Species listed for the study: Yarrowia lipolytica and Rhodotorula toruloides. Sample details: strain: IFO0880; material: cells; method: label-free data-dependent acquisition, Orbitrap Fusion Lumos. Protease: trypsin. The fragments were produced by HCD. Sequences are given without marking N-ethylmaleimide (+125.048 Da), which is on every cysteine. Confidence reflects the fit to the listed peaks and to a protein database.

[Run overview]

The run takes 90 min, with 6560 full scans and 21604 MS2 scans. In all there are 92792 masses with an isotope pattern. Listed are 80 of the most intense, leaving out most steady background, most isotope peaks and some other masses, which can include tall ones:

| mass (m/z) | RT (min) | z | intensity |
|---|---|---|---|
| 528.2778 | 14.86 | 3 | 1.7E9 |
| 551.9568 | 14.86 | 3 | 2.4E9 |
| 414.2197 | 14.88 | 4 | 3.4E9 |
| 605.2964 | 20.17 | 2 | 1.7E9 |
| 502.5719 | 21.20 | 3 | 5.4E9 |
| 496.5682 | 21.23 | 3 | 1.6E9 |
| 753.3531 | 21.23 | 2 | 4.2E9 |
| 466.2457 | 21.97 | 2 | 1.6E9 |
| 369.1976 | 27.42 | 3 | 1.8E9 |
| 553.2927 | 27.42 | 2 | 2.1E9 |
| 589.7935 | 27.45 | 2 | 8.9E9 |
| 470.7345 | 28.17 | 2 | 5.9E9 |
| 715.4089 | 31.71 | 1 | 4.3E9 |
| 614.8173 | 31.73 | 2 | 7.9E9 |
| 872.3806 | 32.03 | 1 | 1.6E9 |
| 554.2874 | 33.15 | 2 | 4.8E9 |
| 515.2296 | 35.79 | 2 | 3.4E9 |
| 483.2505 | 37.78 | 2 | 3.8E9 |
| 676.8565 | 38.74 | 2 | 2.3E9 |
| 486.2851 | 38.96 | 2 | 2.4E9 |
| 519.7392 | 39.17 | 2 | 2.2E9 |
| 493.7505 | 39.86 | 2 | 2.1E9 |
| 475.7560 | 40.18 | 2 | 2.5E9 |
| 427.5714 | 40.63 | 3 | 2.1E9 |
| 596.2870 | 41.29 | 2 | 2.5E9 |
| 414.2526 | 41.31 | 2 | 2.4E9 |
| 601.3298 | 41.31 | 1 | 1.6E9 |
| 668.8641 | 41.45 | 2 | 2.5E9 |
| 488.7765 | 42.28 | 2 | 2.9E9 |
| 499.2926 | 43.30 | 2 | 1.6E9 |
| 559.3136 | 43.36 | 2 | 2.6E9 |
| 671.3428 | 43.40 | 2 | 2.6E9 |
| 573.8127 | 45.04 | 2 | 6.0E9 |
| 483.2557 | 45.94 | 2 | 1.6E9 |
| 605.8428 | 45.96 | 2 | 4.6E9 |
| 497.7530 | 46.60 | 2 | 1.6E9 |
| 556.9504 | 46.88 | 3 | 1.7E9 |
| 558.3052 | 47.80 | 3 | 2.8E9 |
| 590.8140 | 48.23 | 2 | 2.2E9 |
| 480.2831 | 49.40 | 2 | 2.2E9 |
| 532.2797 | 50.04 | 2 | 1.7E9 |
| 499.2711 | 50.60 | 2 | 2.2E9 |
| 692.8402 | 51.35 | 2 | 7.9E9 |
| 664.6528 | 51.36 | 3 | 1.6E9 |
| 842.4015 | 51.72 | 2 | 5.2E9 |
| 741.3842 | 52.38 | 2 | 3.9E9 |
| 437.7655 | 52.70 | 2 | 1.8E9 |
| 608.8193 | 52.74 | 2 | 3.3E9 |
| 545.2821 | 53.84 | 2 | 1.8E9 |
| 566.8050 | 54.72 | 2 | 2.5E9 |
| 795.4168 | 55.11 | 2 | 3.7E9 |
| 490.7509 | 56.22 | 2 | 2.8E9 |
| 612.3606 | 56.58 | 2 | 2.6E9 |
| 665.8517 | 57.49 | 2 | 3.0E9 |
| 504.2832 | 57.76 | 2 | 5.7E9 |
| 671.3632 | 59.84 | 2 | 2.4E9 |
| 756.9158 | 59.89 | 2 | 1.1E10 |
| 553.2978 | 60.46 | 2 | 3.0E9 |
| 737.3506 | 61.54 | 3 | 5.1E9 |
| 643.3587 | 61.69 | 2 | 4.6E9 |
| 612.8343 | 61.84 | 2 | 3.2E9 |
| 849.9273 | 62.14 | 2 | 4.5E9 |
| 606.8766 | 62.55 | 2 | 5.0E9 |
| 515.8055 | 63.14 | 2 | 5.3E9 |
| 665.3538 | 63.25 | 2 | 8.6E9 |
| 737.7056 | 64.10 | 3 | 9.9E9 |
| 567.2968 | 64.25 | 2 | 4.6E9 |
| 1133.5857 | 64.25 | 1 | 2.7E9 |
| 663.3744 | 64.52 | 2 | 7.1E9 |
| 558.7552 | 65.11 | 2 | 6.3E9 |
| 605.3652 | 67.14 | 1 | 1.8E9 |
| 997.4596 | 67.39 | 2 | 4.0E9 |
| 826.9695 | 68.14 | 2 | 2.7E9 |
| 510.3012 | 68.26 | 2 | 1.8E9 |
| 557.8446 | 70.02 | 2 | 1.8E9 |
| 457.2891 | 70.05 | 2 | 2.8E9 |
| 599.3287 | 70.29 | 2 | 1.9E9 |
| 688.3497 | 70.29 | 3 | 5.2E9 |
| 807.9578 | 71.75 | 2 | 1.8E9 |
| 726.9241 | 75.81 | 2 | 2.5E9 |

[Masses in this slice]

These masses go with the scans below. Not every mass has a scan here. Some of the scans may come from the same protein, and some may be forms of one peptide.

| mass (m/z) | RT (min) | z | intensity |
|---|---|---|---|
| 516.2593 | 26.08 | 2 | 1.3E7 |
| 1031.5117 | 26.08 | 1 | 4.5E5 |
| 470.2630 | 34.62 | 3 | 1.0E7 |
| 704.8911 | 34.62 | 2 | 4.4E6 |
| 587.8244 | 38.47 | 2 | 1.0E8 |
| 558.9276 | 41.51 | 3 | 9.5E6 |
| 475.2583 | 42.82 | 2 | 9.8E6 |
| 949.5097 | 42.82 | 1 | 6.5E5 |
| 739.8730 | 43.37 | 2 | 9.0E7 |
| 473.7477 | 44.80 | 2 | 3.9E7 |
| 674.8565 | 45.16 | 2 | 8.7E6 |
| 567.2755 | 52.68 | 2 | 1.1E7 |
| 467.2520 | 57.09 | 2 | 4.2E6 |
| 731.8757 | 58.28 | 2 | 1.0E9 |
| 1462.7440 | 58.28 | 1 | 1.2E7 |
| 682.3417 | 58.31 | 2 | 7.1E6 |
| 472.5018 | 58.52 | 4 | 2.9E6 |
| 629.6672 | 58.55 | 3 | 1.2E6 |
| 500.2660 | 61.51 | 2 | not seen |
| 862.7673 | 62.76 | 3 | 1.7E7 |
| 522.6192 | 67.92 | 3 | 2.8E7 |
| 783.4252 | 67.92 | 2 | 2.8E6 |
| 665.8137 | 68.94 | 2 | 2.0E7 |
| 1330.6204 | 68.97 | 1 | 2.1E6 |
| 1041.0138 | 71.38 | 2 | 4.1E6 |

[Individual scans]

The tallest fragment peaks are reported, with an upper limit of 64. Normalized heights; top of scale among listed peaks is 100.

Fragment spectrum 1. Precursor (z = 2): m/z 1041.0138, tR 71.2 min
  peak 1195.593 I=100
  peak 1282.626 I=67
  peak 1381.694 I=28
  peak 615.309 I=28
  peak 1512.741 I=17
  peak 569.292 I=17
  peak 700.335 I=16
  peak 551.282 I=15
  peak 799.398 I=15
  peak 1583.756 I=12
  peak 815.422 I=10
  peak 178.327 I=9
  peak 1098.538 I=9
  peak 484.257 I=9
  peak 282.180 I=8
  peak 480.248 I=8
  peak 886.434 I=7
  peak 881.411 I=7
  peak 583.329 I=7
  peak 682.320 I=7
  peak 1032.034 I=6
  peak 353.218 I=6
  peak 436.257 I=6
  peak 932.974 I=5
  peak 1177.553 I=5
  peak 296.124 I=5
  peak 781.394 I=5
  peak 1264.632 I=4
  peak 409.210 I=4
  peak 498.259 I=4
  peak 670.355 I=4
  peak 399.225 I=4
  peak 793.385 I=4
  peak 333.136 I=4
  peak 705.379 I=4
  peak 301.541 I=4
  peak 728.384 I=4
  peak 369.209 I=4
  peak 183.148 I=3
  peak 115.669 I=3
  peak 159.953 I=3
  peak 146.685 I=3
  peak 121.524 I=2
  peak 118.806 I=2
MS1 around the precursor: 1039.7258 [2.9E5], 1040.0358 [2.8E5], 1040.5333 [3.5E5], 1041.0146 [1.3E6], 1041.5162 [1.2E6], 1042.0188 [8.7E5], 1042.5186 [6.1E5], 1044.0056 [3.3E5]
Possible identities:
  ESPLAAMVSPPADSLPDQQK	confident
Matched peaks:
m/z 282.180: internal-PLA
m/z 296.124: b3-H2O
m/z 353.218: internal-PLAA
m/z 369.209: internal-SPLA
m/z 409.210: b4-H2O
m/z 480.248: b5-H2O
m/z 484.257: internal-PLAAM
m/z 498.259: b5
m/z 551.282: b6-H2O
m/z 569.292: b6
m/z 583.329: internal-PLAAMV
m/z 615.309: y5
m/z 682.320: b7-H2O
m/z 700.335: b7
m/z 728.384: y6
m/z 781.394: b8-H2O
m/z 799.398: b8
m/z 815.422: y7
m/z 886.434: b9
m/z 932.974: y18(2+)
m/z 1098.538: y10
m/z 1195.593: y11
m/z 1264.632: y12-H2O
m/z 1282.626: y12
m/z 1381.694: y13
m/z 1512.741: y14
m/z 1583.756: y15

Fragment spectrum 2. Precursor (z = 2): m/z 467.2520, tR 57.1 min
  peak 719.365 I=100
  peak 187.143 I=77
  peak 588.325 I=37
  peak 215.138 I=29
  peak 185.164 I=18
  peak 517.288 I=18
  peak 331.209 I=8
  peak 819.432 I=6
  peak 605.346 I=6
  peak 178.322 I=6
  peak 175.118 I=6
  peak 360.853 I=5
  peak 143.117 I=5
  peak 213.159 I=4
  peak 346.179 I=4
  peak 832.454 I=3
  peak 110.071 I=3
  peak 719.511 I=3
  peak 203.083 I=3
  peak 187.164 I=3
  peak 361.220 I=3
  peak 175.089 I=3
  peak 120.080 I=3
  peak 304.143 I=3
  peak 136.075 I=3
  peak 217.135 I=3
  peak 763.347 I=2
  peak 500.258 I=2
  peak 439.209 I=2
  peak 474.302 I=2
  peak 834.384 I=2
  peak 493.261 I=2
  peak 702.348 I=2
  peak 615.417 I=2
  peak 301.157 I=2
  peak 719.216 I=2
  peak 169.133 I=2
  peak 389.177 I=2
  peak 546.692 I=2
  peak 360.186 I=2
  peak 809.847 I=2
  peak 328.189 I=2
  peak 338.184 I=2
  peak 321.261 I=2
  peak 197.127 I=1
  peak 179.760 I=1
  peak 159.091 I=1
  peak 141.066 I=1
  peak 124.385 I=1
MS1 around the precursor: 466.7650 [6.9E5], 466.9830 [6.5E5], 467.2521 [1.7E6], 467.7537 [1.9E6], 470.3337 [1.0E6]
Possible identities:
  TLMAWGVR	confident
Matched peaks:
m/z 159.091: imm(W)
m/z 175.089: internal-MA-CO
m/z 175.118: y1
m/z 187.143: a2
m/z 197.127: b2-H2O
m/z 203.083: internal-MA
m/z 215.138: b2
m/z 331.209: y3
m/z 346.179: b3
m/z 360.186: y6(2+)
m/z 500.258: y4-NH3
m/z 517.288: y4
m/z 588.325: y5
m/z 719.365: y6
m/z 832.454: y7

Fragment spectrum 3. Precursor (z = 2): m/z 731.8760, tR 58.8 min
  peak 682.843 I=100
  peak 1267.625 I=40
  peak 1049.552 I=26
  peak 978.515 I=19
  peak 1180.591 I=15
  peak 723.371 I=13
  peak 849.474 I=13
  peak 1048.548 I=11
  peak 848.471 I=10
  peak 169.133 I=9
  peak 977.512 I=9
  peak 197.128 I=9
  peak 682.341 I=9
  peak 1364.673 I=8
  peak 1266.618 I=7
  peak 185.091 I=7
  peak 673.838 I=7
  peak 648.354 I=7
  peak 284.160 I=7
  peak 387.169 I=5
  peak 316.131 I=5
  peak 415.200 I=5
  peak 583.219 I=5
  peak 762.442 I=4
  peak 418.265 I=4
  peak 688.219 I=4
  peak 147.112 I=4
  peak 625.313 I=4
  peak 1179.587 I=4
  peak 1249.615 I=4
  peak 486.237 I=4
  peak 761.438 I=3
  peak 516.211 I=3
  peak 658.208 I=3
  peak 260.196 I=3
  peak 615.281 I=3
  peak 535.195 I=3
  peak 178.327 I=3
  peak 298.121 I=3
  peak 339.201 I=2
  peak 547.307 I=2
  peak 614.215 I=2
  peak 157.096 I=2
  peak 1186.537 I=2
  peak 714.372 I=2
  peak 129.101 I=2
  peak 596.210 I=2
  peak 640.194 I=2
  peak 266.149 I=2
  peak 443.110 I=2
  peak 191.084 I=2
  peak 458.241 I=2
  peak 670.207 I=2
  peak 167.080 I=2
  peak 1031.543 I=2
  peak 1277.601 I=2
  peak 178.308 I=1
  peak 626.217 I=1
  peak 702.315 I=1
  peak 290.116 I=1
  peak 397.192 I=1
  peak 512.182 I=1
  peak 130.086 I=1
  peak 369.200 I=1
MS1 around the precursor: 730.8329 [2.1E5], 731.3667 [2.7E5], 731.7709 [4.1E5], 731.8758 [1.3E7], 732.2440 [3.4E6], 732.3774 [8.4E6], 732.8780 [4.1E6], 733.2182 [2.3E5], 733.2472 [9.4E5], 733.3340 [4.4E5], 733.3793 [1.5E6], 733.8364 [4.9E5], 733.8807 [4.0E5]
Possible identities:
  VPSMAESITEGTLK	confident
Matched peaks:
m/z 129.101: y1-H2O
m/z 130.086: y1-NH3
m/z 147.112: y1
m/z 169.133: a2
m/z 197.128: b2
m/z 260.196: y2
m/z 266.149: b3-H2O
m/z 284.160: b3
m/z 290.116: internal-SMA
m/z 298.121: internal-PSM-H2O
m/z 316.131: internal-PSM
m/z 387.169: internal-PSMA
m/z 397.192: b4-H2O
m/z 415.200: b4
m/z 418.265: y4
m/z 458.241: a5
m/z 486.237: b5
m/z 516.211: internal-PSMAE
m/z 547.307: y5
m/z 615.281: b6
m/z 648.354: y6
m/z 682.341: y13(2+)
m/z 702.315: b7
m/z 761.438: y7
m/z 848.471: y8
m/z 977.512: y9
m/z 1048.548: y10
m/z 1179.587: y11
m/z 1266.618: y12

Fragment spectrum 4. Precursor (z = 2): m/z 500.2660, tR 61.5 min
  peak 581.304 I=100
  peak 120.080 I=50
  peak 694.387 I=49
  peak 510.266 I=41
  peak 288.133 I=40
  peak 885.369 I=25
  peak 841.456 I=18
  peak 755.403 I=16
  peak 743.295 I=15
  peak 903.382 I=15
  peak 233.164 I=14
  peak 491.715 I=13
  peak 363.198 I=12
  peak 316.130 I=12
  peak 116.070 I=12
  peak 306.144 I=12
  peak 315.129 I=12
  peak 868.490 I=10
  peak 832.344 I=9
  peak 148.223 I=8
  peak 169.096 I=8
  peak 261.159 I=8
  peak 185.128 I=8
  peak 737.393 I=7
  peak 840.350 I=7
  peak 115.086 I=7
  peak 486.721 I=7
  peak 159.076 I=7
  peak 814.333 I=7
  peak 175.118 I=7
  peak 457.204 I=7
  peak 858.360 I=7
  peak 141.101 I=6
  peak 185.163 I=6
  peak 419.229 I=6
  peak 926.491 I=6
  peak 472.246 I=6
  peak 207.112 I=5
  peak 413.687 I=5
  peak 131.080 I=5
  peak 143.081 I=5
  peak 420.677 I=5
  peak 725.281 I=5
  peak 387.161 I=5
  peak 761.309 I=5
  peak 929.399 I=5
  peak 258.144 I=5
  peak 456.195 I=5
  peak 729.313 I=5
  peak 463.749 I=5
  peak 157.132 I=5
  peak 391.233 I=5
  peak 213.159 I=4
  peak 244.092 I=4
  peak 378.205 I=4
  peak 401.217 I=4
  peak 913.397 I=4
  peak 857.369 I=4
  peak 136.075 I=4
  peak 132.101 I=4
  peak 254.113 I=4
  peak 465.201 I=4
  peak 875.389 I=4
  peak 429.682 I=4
Possible identities:
  ASFLAFSTR	confident
Matched peaks:
m/z 120.080: imm(F)
m/z 131.080: a2
m/z 157.132: internal-LA-CO
m/z 159.076: b2
m/z 175.118: y1
m/z 185.128: internal-LA
m/z 233.164: internal-FL-CO
m/z 261.159: internal-FL
m/z 288.133: b3-H2O
m/z 306.144: b3
m/z 363.198: y3
m/z 391.233: a4
m/z 401.217: b4-H2O
m/z 419.229: b4
m/z 510.266: y4
m/z 581.304: y5
m/z 694.387: y6
m/z 841.456: y7

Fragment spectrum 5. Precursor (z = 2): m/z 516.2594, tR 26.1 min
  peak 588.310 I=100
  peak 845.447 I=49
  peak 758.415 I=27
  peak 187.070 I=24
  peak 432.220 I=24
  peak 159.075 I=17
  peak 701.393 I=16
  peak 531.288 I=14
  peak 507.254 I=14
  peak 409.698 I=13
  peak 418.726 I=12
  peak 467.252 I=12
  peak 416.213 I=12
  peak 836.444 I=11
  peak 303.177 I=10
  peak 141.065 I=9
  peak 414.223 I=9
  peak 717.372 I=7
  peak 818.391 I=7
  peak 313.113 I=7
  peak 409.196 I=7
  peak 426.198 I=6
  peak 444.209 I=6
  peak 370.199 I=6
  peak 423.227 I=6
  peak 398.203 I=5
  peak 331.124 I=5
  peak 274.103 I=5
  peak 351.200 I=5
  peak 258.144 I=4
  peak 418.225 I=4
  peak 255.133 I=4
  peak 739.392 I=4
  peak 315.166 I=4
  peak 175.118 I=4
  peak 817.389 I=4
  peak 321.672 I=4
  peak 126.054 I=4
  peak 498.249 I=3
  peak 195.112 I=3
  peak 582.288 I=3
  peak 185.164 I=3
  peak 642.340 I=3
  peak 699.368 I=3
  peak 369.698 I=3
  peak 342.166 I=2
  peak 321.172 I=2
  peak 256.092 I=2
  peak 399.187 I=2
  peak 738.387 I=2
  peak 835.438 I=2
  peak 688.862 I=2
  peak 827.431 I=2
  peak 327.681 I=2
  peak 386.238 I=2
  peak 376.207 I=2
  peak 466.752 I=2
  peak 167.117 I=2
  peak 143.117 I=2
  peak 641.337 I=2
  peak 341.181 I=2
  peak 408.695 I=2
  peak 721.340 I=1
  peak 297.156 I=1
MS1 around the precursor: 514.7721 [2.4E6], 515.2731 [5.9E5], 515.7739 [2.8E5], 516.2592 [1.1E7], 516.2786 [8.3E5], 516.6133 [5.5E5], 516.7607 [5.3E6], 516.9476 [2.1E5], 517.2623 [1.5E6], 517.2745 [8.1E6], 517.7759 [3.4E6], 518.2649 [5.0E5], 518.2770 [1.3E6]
Possible identities:
  GESGLGVEGAR	confident
Matched peaks:
m/z 159.075: a2
m/z 175.118: y1
m/z 187.070: b2
m/z 256.092: b3-H2O
m/z 258.144: internal-SGL
m/z 274.103: b3
m/z 303.177: y3
m/z 313.113: b4-H2O
m/z 315.166: internal-SGLG
m/z 331.124: b4
m/z 351.200: y7(2+)
m/z 414.223: y9-H2O(2+)
m/z 416.213: a5
m/z 423.227: y9(2+)
m/z 426.198: b5-H2O
m/z 432.220: y4
m/z 444.209: b5
m/z 507.254: precursor-H2O(2+)
m/z 531.288: y5
m/z 582.288: b7-H2O
m/z 588.310: y6
m/z 701.393: y7
m/z 758.415: y8
m/z 827.431: y9-H2O
m/z 845.447: y9

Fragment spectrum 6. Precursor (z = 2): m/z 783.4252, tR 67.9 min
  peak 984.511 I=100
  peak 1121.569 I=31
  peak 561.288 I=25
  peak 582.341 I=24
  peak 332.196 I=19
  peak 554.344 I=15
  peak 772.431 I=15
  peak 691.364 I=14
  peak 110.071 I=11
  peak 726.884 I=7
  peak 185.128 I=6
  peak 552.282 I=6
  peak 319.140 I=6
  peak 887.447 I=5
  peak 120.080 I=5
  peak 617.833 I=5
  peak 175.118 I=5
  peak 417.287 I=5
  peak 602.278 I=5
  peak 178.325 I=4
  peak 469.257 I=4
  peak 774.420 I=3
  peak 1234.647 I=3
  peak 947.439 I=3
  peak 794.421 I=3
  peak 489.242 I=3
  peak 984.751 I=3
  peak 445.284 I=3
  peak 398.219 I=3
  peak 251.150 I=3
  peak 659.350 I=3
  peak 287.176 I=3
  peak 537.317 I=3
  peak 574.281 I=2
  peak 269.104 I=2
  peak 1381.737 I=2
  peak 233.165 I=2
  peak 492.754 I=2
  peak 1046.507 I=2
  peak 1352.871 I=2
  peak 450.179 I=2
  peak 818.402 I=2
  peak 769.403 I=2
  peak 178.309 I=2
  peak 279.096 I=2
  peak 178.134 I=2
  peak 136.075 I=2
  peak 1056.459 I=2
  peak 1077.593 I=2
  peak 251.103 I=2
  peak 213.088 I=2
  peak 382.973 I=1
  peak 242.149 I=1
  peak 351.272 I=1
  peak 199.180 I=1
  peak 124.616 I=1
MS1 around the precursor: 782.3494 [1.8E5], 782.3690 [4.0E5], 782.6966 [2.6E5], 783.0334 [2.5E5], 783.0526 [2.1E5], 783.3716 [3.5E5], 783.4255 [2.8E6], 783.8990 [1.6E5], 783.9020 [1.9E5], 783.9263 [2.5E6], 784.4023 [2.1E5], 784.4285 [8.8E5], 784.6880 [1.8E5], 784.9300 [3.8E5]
Possible identities:
  IAFIHPDLGLGGAER	confident
Matched peaks:
m/z 110.071: imm(H)
m/z 120.080: imm(F)
m/z 175.118: y1
m/z 185.128: b2
m/z 213.088: internal-PD
m/z 251.150: internal-IH
m/z 332.196: b3
m/z 398.219: internal-FIH
m/z 417.287: a4
m/z 445.284: b4
m/z 469.257: internal-AFIH
m/z 489.242: y5
m/z 492.754: y10(2+)
m/z 552.282: y11-H2O(2+)
m/z 554.344: a5
m/z 561.288: y11(2+)
m/z 582.341: b5
m/z 617.833: y12(2+)
m/z 659.350: y7
m/z 691.364: y13(2+)
m/z 726.884: y14(2+)
m/z 772.431: y8
m/z 774.420: precursor-H2O(2+)
m/z 794.421: b7
m/z 887.447: y9
m/z 984.511: y10
m/z 1077.593: b10
m/z 1121.569: y11
m/z 1234.647: y12
m/z 1381.737: y13

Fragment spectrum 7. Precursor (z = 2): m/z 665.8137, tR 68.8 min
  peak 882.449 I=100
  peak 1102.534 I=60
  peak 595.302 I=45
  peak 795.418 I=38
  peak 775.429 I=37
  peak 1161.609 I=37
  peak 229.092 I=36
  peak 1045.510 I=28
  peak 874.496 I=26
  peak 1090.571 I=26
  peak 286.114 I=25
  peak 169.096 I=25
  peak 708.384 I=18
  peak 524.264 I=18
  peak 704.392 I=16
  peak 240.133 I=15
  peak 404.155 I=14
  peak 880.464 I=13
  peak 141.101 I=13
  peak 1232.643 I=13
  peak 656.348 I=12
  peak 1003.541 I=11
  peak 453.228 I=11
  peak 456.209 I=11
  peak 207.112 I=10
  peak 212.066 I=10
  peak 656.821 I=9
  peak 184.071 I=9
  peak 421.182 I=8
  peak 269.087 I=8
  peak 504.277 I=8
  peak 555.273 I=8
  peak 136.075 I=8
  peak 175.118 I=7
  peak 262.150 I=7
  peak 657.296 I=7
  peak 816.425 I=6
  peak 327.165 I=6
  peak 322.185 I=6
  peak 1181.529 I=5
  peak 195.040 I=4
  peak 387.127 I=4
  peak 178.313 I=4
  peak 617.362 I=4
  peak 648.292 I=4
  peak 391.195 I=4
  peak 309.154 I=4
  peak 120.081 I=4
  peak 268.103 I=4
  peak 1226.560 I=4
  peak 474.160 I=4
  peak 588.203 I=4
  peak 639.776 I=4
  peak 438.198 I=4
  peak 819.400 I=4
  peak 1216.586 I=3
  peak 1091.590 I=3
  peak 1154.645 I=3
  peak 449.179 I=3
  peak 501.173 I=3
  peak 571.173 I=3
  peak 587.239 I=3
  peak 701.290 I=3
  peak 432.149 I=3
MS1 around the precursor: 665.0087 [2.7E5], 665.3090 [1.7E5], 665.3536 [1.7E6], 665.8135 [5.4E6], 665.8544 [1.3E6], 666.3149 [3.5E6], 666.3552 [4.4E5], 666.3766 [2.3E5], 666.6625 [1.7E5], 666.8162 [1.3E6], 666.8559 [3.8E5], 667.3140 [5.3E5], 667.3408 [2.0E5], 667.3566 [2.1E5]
Possible identities:
  NNGYSSIAAMFR	confident
Matched peaks:
m/z 120.081: imm(F)
m/z 136.075: imm(Y)
m/z 175.118: y1
m/z 212.066: b2-NH3
m/z 229.092: b2
m/z 268.103: b3-H2O
m/z 269.087: b3-NH3
m/z 286.114: b3
m/z 322.185: y2
m/z 421.182: a4
m/z 432.149: b4-NH3
m/z 449.179: b4
m/z 453.228: y3
m/z 524.264: y4
m/z 595.302: y5
m/z 657.296: precursor-NH3(2+)
m/z 708.384: y6
m/z 795.418: y7
m/z 882.449: y8
m/z 1045.510: y9
m/z 1102.534: y10
m/z 1216.586: y11

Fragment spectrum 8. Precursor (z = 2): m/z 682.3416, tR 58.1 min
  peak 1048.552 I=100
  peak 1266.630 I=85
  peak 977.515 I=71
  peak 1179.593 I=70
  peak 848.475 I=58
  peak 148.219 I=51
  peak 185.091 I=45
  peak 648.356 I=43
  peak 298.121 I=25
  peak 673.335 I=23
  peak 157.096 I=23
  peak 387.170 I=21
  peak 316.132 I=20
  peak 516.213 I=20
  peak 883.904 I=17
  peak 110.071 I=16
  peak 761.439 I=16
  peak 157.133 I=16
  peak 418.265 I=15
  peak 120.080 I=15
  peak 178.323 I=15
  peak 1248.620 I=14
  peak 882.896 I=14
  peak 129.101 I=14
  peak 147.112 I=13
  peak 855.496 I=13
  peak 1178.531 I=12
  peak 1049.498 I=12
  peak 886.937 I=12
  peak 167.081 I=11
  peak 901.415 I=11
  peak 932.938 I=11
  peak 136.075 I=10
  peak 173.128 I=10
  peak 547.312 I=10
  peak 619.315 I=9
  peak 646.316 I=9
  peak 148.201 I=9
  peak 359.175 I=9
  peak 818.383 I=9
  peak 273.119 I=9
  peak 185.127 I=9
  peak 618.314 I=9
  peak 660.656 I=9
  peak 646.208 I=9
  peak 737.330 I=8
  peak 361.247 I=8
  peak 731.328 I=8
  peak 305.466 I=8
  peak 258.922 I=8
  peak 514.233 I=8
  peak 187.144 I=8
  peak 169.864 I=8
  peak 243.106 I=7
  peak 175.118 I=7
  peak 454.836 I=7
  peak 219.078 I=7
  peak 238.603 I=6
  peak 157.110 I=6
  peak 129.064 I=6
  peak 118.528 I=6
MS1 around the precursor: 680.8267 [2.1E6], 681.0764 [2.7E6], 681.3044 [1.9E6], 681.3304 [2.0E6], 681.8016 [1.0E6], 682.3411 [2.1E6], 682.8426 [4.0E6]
Relative to scan 3, the neutral mass is about 99.07 Da lighter. The two peak together, so the shorter may have broken off the longer in the ion source. Shared peaks include that scan's y5, y6, y7, y8, y9, y10, y11 and y12. Shifted by that mass: that scan's b3 to 185.091 (b2 here), b4 to 316.132 (b3 here), b5 to 387.170 (b4 here), b6 to 516.213 (b5 here).
Possible identities:
  PSMAESITEGTLK	confident
Matched peaks:
m/z 129.101: y1-H2O
m/z 147.112: y1
m/z 157.096: a2
m/z 167.081: b2-H2O
m/z 185.091: b2
m/z 219.078: internal-SM
m/z 298.121: b3-H2O
m/z 316.132: b3
m/z 359.175: a4
m/z 361.247: y3
m/z 387.170: b4
m/z 418.265: y4
m/z 516.213: b5
m/z 547.312: y5
m/z 648.356: y6
m/z 673.335: precursor-H2O(2+)
m/z 761.439: y7
m/z 848.475: y8
m/z 977.515: y9
m/z 1048.552: y10
m/z 1179.593: y11
m/z 1248.620: y12-H2O
m/z 1266.630: y12

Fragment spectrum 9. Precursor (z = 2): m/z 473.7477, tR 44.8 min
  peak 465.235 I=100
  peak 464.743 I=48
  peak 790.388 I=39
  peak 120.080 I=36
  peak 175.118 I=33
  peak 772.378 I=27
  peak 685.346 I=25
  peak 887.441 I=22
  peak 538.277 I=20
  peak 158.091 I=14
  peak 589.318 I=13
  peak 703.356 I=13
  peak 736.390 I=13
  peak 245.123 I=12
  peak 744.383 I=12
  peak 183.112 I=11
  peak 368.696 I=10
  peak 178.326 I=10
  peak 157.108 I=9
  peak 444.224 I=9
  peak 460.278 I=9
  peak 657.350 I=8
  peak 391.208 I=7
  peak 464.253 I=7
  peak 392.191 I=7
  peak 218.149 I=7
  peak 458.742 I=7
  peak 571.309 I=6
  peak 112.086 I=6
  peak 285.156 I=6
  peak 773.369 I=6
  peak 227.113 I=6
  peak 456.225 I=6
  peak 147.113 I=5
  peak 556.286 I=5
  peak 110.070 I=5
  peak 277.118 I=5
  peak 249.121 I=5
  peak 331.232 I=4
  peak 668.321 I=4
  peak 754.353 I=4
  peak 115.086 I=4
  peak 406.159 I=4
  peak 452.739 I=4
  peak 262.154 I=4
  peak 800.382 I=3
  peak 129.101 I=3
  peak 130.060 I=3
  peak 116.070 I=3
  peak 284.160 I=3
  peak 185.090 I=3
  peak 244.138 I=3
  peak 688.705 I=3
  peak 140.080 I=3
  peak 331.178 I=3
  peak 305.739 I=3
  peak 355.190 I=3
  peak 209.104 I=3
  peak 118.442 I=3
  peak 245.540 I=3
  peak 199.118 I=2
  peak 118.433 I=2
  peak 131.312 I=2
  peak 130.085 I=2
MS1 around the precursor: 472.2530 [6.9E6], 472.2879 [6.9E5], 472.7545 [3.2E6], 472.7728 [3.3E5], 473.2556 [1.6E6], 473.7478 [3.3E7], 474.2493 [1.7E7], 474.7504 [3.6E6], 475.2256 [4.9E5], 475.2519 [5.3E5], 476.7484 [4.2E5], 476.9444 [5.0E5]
Possible identities:
  RSFFFSR	confident
Matched peaks:
m/z 112.086: imm(R-NH3)
m/z 120.080: imm(F)
m/z 157.108: y1-H2O
m/z 158.091: y1-NH3
m/z 175.118: y1
m/z 227.113: b2-NH3
m/z 244.138: b2
m/z 245.123: y2-NH3
m/z 262.154: y2
m/z 391.208: b3
m/z 392.191: y3-NH3
m/z 464.743: precursor-H2O(2+)
m/z 465.235: precursor-NH3(2+)
m/z 538.277: b4
m/z 556.286: y4
m/z 657.350: a5
m/z 668.321: b5-NH3
m/z 685.346: b5
m/z 703.356: y5
m/z 744.383: a6
m/z 772.378: b6
m/z 773.369: y6-NH3
m/z 790.388: y6

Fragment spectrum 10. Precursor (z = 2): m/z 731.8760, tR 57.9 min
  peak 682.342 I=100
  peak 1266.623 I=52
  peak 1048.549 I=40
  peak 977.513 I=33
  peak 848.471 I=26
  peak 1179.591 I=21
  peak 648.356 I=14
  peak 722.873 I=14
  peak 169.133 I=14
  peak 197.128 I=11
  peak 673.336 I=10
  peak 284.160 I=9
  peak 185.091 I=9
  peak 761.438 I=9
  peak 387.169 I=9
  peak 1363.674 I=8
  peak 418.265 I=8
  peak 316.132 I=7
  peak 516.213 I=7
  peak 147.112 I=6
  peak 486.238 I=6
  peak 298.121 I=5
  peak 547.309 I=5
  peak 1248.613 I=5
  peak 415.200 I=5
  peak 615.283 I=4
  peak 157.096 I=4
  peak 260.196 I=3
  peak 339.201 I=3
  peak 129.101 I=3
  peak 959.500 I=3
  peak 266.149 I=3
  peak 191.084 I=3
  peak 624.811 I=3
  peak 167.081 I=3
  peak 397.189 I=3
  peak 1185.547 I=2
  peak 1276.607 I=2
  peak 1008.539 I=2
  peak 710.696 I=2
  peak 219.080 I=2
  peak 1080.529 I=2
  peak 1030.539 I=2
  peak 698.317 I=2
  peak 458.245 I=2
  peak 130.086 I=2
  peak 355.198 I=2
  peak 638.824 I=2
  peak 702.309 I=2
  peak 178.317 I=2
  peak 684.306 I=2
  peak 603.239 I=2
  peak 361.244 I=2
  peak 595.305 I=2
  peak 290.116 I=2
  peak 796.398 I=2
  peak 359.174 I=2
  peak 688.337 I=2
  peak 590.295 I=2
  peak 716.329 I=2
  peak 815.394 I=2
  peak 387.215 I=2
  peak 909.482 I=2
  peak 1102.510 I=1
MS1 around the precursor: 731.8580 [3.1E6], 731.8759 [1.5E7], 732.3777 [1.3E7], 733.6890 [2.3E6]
The same precursor as scan 3. Recurring here: scan 3's y6, y7, y8, y9, y10, y11, y12 and y13(2+).
Possible identities:
  VPSMAESITEGTLK	confident
Matched peaks:
m/z 129.101: y1-H2O
m/z 130.086: y1-NH3
m/z 147.112: y1
m/z 157.096: internal-PS-CO
m/z 167.081: internal-PS-H2O
m/z 169.133: a2
m/z 185.091: internal-PS
m/z 191.084: internal-SM-CO
m/z 197.128: b2
m/z 219.080: internal-SM
m/z 260.196: y2
m/z 266.149: b3-H2O
m/z 284.160: b3
m/z 290.116: internal-SMA
m/z 298.121: internal-PSM-H2O
m/z 316.132: internal-PSM
m/z 361.244: y3
m/z 387.169: internal-PSMA
m/z 397.189: b4-H2O
m/z 415.200: b4
m/z 418.265: y4
m/z 458.245: a5
m/z 486.238: b5
m/z 516.213: internal-PSMAE
m/z 547.309: y5
m/z 590.295: y11(2+)
m/z 603.239: internal-PSMAES
m/z 615.283: b6
m/z 624.811: y12-H2O(2+)
m/z 648.356: y6
m/z 673.336: y13-H2O(2+)
m/z 682.342: y13(2+)
m/z 684.306: b7-H2O
m/z 702.309: b7
m/z 722.873: precursor-H2O(2+)
m/z 761.438: y7
m/z 815.394: b8
m/z 848.471: y8
m/z 959.500: y9-H2O
m/z 977.513: y9
m/z 1030.539: y10-H2O
m/z 1048.549: y10
m/z 1102.510: b11
m/z 1179.591: y11
m/z 1185.547: b12-H2O
m/z 1248.613: y12-H2O
m/z 1266.623: y12
m/z 1363.674: y13

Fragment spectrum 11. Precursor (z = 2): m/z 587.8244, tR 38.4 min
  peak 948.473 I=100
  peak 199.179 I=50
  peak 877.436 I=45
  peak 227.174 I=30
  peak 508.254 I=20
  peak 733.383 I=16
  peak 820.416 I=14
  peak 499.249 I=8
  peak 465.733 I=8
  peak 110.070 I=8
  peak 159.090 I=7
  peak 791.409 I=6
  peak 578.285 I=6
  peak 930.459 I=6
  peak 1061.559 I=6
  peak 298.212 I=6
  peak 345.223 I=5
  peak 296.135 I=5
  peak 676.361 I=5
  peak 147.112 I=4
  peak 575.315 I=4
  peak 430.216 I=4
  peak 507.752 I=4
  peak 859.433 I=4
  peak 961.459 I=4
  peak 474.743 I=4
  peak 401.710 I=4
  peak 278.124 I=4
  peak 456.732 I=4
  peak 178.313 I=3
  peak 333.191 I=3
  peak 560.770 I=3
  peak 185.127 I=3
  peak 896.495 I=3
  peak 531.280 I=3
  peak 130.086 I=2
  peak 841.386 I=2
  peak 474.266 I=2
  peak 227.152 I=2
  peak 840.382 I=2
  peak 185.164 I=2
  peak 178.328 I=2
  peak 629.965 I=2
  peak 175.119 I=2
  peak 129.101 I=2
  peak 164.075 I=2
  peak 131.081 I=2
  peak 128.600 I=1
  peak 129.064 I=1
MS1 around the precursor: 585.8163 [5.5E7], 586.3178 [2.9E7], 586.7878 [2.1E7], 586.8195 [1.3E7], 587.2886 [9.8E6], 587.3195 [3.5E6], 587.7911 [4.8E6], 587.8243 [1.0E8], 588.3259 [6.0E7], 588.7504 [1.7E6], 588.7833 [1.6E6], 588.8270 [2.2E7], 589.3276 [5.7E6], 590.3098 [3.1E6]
Possible identities:
  LLAGSGTTEGLR	confident
Matched peaks:
m/z 129.064: internal-AG
m/z 175.119: y1
m/z 185.127: internal-LA
m/z 199.179: a2
m/z 227.174: b2
m/z 298.212: b3
m/z 345.223: y3
m/z 401.710: y8-H2O(2+)
m/z 430.216: y9-H2O(2+)
m/z 465.733: y10-H2O(2+)
m/z 474.266: y4
m/z 474.743: y10(2+)
m/z 531.280: y11(2+)
m/z 575.315: y5
m/z 676.361: y6
m/z 733.383: y7
m/z 820.416: y8
m/z 859.433: y9-H2O
m/z 877.436: y9
m/z 930.459: y10-H2O
m/z 948.473: y10
m/z 1061.559: y11

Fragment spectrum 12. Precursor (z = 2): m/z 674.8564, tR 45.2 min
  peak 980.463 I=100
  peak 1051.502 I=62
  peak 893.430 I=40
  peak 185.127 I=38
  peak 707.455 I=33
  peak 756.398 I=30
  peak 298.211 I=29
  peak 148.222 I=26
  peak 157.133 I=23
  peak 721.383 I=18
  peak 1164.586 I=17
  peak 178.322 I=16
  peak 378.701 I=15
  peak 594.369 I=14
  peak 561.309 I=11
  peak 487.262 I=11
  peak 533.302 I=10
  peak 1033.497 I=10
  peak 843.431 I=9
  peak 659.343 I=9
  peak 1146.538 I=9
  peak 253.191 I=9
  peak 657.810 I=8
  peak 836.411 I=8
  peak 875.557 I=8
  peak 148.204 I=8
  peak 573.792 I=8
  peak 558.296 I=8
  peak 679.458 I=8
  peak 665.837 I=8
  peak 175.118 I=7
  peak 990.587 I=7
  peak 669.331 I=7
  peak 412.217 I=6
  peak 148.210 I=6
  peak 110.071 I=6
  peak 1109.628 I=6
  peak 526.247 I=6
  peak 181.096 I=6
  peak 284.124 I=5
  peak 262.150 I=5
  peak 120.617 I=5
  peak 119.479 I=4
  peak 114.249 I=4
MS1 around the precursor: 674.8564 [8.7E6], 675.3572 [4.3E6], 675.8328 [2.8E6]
Possible identities:
  LALASGDSTSALSR	confident
Matched peaks:
m/z 157.133: a2
m/z 175.118: y1
m/z 185.127: b2
m/z 262.150: y2
m/z 298.211: b3
m/z 526.247: y11(2+)
m/z 533.302: y5
m/z 573.792: y12-H2O(2+)
m/z 721.383: y7
m/z 836.411: y8
m/z 893.430: y9
m/z 980.463: y10
m/z 1033.497: y11-H2O
m/z 1051.502: y11
m/z 1164.586: y12

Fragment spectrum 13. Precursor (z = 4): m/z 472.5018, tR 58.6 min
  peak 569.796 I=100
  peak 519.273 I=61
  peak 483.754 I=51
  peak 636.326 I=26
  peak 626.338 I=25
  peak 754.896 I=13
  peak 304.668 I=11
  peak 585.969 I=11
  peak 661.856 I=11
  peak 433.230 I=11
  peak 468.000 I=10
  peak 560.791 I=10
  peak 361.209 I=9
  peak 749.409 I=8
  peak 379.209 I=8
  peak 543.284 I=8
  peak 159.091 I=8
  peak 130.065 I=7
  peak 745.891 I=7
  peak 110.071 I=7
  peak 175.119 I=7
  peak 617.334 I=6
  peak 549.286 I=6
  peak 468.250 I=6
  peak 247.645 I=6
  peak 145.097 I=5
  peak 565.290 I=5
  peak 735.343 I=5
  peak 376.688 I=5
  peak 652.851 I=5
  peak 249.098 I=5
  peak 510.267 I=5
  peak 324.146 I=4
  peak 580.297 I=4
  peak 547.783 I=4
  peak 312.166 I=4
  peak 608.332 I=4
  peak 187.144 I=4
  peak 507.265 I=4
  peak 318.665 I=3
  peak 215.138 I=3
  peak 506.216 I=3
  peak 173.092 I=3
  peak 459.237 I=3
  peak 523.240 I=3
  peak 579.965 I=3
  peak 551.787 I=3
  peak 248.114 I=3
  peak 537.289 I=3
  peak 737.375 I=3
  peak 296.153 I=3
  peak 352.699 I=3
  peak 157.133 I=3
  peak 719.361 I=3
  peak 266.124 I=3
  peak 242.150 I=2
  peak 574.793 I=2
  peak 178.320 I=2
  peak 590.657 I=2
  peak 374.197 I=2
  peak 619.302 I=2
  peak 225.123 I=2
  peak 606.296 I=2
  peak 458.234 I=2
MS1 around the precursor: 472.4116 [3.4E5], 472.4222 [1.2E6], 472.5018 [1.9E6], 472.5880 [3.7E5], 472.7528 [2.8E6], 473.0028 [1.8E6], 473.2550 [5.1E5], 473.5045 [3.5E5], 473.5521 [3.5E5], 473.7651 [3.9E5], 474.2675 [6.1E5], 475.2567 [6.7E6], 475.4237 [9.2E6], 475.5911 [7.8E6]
Possible identities:
  LQHWALTATLEEYRR	confident
Matched peaks:
m/z 110.071: imm(H)
m/z 145.097: internal-TA-CO
m/z 159.091: imm(W)
m/z 173.092: internal-TA
m/z 175.119: y1
m/z 187.144: internal-LT-CO
m/z 215.138: internal-LT
m/z 225.123: b2-NH3
m/z 242.150: b2
m/z 247.645: y3(2+)
m/z 266.124: internal-QH
m/z 296.153: internal-HW-CO
m/z 312.166: y4(2+)
m/z 318.665: b5(2+)
m/z 324.146: internal-HW
m/z 376.688: y5(2+)
m/z 379.209: b3
m/z 433.230: y6(2+)
m/z 468.000: precursor-H2O(4+)
m/z 468.250: precursor-NH3(4+)
m/z 483.754: y7(2+)
m/z 510.267: y8-H2O(2+)
m/z 519.273: y8(2+)
m/z 523.240: internal-QHWA
m/z 549.286: y13(3+)
m/z 560.791: y9-H2O(2+)
m/z 565.290: b4
m/z 569.796: y9(2+)
m/z 606.296: y4-NH3
m/z 608.332: a5
m/z 617.334: y10-H2O(2+)
m/z 619.302: b5-NH3
m/z 626.338: y10(2+)
m/z 636.326: b5
m/z 652.851: y11-H2O(2+)
m/z 661.856: y11(2+)
m/z 735.343: y5-NH3
m/z 745.891: y12-H2O(2+)
m/z 749.409: b6
m/z 754.896: y12(2+)

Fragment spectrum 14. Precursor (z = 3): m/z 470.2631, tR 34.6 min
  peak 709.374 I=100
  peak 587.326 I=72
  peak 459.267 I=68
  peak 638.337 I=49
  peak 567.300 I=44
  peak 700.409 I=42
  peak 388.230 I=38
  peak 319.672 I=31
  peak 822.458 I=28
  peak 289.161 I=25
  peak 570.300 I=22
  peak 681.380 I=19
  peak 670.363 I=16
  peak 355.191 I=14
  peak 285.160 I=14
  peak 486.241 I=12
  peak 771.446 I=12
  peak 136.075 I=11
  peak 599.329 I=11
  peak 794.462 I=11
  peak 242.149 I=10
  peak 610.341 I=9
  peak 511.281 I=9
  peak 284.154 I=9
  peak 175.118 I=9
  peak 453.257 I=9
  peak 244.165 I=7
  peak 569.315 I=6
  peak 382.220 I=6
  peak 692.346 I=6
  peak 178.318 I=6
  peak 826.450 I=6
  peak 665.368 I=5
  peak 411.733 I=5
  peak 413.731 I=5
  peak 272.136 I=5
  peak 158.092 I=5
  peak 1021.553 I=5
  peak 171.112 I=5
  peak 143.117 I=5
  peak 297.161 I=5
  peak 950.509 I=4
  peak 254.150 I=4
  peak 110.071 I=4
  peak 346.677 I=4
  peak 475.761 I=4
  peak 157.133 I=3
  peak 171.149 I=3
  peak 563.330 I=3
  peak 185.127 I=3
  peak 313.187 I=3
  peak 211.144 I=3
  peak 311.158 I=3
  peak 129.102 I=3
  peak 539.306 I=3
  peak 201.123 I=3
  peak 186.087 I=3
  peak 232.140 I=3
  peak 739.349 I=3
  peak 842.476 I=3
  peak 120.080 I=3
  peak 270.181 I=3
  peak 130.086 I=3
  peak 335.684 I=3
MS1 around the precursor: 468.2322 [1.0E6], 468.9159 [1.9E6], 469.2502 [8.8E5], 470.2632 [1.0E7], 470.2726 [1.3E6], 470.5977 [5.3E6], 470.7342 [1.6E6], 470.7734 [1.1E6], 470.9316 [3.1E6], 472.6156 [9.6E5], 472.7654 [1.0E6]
Possible identities:
  RGPAANAALQAVGGR	confident
Matched peaks:
m/z 143.117: internal-AV-CO
m/z 157.133: internal-AL-CO
m/z 158.092: y1-NH3
m/z 171.112: internal-AV
m/z 175.118: y1
m/z 185.127: internal-AL
m/z 186.087: internal-AN
m/z 232.140: y2
m/z 242.149: internal-LQ
m/z 272.136: y3-NH3
m/z 284.154: b6(2+)
m/z 289.161: y3
m/z 311.158: b7-NH3(2+)
m/z 313.187: internal-ALQ
m/z 319.672: b7(2+)
m/z 346.677: b8-NH3(2+)
m/z 355.191: b8(2+)
m/z 382.220: b4
m/z 388.230: y4
m/z 411.733: b9(2+)
m/z 453.257: b5
m/z 459.267: y5
m/z 475.761: b10(2+)
m/z 511.281: b11(2+)
m/z 539.306: a6
m/z 567.300: b6
m/z 570.300: y6-NH3
m/z 587.326: y6
m/z 610.341: a7
m/z 638.337: b7
m/z 681.380: a8
m/z 692.346: b8-NH3
m/z 700.409: y7
m/z 709.374: b8
m/z 771.446: y8
m/z 794.462: a9
m/z 822.458: b9
m/z 842.476: y9
m/z 950.509: b10
m/z 1021.553: b11

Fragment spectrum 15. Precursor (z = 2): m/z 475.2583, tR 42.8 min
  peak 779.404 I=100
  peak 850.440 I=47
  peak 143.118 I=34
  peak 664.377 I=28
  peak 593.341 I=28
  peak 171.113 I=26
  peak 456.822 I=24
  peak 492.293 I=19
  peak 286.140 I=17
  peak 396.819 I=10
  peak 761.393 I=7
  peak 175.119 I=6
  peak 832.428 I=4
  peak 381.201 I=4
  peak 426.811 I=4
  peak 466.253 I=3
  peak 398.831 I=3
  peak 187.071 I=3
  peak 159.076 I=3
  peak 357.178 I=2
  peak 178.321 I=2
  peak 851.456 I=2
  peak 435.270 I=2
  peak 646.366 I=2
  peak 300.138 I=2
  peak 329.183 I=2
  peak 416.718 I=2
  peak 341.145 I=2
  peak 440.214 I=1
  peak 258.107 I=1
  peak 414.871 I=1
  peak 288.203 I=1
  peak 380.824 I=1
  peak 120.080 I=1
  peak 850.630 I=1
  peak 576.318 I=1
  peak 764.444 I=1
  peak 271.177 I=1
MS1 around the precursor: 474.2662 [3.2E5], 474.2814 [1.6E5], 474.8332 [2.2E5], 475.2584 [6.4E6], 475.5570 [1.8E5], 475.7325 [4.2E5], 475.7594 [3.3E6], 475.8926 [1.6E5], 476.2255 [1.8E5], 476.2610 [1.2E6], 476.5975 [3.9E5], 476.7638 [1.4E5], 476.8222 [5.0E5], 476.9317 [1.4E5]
Possible identities:
  VADATGFIR	confident
Matched peaks:
m/z 120.080: imm(F)
m/z 143.118: a2
m/z 159.076: internal-TG
m/z 171.113: b2
m/z 175.119: y1
m/z 187.071: internal-AD
m/z 258.107: internal-ADA
m/z 271.177: y2-NH3
m/z 286.140: b3
m/z 288.203: y2
m/z 329.183: a4
m/z 357.178: b4
m/z 381.201: y7-H2O(2+)
m/z 416.718: y8-H2O(2+)
m/z 435.270: y3
m/z 440.214: b5-H2O
m/z 466.253: precursor-H2O(2+)
m/z 492.293: y4
m/z 576.318: y5-NH3
m/z 593.341: y5
m/z 646.366: y6-H2O
m/z 664.377: y6
m/z 761.393: y7-H2O
m/z 779.404: y7
m/z 832.428: y8-H2O
m/z 850.440: y8

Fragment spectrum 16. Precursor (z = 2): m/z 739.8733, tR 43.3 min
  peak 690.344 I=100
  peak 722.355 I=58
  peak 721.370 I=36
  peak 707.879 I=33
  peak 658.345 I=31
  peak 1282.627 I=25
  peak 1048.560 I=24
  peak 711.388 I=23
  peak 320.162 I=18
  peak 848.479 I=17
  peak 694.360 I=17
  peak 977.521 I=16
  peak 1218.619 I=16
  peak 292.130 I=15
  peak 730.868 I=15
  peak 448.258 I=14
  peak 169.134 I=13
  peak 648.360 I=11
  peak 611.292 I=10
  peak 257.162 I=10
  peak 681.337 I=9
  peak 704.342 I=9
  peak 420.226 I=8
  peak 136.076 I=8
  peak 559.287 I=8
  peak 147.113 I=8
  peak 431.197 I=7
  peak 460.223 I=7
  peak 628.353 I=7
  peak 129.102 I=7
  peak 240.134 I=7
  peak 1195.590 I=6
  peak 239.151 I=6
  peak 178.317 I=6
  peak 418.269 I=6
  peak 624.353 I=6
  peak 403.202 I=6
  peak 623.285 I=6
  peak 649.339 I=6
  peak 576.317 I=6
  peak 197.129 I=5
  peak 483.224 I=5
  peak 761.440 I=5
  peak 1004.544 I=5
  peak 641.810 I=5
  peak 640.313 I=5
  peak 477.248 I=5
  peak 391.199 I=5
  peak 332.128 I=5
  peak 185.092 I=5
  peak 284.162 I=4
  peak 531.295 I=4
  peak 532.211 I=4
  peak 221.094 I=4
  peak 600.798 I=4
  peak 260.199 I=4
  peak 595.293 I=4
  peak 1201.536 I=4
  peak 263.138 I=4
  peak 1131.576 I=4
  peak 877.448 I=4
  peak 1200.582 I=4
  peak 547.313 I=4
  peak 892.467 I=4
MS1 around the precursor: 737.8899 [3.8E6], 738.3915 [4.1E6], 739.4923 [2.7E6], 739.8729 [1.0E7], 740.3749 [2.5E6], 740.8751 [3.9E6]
Against scan 3, this peptide measures about 15.99 Da heavier. Recurring here: scan 3's y2, y4, y5, y6, y7, y8, y9 and y10. Shifted by that mass, divided by the ion's charge: scan 3's b4 to 431.197, y11 to 1195.590, y12 to 1282.627, y13(2+) to 690.344.
Possible identities:
  VPSM(ox)AESITEGTLK	confident
Matched peaks:
m/z 129.102: y1-H2O
m/z 147.113: y1
m/z 169.134: a2
m/z 197.129: b2
m/z 260.199: y2
m/z 284.162: b3
m/z 332.128: internal-PSM(ox)
m/z 403.202: a4
m/z 418.269: y4
m/z 431.197: b4
m/z 532.211: internal-PSM(ox)AE
m/z 547.313: y5
m/z 641.810: y12(2+)
m/z 648.360: y6
m/z 658.345: y13-CH4SO(2+)
m/z 681.337: y13-H2O(2+)
m/z 690.344: y13(2+)
m/z 707.879: precursor-CH4SO(2+)
m/z 730.868: precursor-H2O(2+)
m/z 761.440: y7
m/z 848.479: y8
m/z 977.521: y9
m/z 1048.560: y10
m/z 1195.590: y11
m/z 1201.536: b12-H2O
m/z 1282.627: y12

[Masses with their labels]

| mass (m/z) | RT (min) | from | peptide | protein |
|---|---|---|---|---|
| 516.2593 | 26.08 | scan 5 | GESGLGVEGAR | U3 small nucleolar RNA-associated protein 14 (A0A2T0A970) |
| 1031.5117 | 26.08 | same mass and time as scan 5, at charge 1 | GESGLGVEGAR | U3 small nucleolar RNA-associated protein 14 (A0A2T0A970) |
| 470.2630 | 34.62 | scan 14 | RGPAANAALQAVGGR | HECT-type E3 ubiquitin transferase (A0A0K3CEP6) |
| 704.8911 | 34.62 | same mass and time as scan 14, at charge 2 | RGPAANAALQAVGGR | HECT-type E3 ubiquitin transferase (A0A0K3CEP6) |
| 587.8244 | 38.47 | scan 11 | LLAGSGTTEGLR | HECT-type E3 ubiquitin transferase (A0A0K3CEP6) |
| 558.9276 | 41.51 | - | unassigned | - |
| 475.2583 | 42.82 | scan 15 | VADATGFIR | HECT-type E3 ubiquitin transferase (A0A0K3CEP6) |
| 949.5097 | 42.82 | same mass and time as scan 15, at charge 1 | VADATGFIR | HECT-type E3 ubiquitin transferase (A0A0K3CEP6) |
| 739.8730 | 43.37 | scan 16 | VPSM(ox)AESITEGTLK | dihydrolipoyllysine-residue succinyltransferase (A0A2T0AFC5) |
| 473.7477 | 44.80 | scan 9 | RSFFFSR | HECT-type E3 ubiquitin transferase (A0A0K3CEP6) |
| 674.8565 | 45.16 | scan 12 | LALASGDSTSALSR | U3 small nucleolar RNA-associated protein 14 (A0A2T0A970) |
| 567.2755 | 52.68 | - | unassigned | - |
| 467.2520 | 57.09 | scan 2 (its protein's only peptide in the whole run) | TLMAWGVR | Ubiquitin-like modifier-activating enzyme ATG7 (A0A0K3CW82) (rests on one peptide) |
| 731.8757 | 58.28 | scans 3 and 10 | VPSMAESITEGTLK | dihydrolipoyllysine-residue succinyltransferase (A0A2T0AFC5) |
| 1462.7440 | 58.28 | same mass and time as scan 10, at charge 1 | VPSMAESITEGTLK | dihydrolipoyllysine-residue succinyltransferase (A0A2T0AFC5) |
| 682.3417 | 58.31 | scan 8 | PSMAESITEGTLK | dihydrolipoyllysine-residue succinyltransferase (A0A2T0AFC5) |
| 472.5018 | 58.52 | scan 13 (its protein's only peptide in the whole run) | LQHWALTATLEEYRR | Putative tyrosine-protein phosphatase OCA1 (A0A2T0A046) (rests on one peptide) |
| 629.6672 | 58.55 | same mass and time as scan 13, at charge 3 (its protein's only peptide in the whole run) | LQHWALTATLEEYRR | Putative tyrosine-protein phosphatase OCA1 (A0A2T0A046) (rests on one peptide) |
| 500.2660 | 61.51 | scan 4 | ASFLAFSTR | HECT-type E3 ubiquitin transferase (A0A0K3CEP6) |
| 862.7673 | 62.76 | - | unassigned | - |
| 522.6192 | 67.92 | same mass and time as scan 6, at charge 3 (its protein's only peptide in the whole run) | IAFIHPDLGLGGAER | Alpha-1,3/1,6-mannosyltransferase ALG2 (A0A2S9ZZR1) (rests on one peptide) |
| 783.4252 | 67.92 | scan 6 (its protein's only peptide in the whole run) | IAFIHPDLGLGGAER | Alpha-1,3/1,6-mannosyltransferase ALG2 (A0A2S9ZZR1) (rests on one peptide) |
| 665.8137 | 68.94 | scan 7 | NNGYSSIAAMFR | HECT-type E3 ubiquitin transferase (A0A0K3CEP6) |
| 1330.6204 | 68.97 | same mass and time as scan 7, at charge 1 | NNGYSSIAAMFR | HECT-type E3 ubiquitin transferase (A0A0K3CEP6) |
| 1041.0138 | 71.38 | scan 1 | ESPLAAMVSPPADSLPDQQK | HECT-type E3 ubiquitin transferase (A0A0K3CEP6) |

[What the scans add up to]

- Scans 1, 4, 7, 9, 11, 14 and 15: 7 peptides of HECT-type E3 ubiquitin transferase (FGENESH: predicted gene_6.181, A0A0K3CEP6). These scans cover residues 578-589, 867-878, 918-937, 1757-1765, 1934-1942, 2908-2922 and 3441-3447 of its 3819 residues.
- Scans 3, 8, 10 and 16: 2 peptides of dihydrolipoyllysine-residue succinyltransferase (AAT19DRAFT_12116, A0A2T0AFC5). These scans cover residues 51-64 of its 445 residues.
- Scans 5 and 12: 2 peptides of U3 small nucleolar RNA-associated protein 14 (AAT19DRAFT_14891, A0A2T0A970). These scans cover residues 415-425 and 814-827 of its 1084 residues.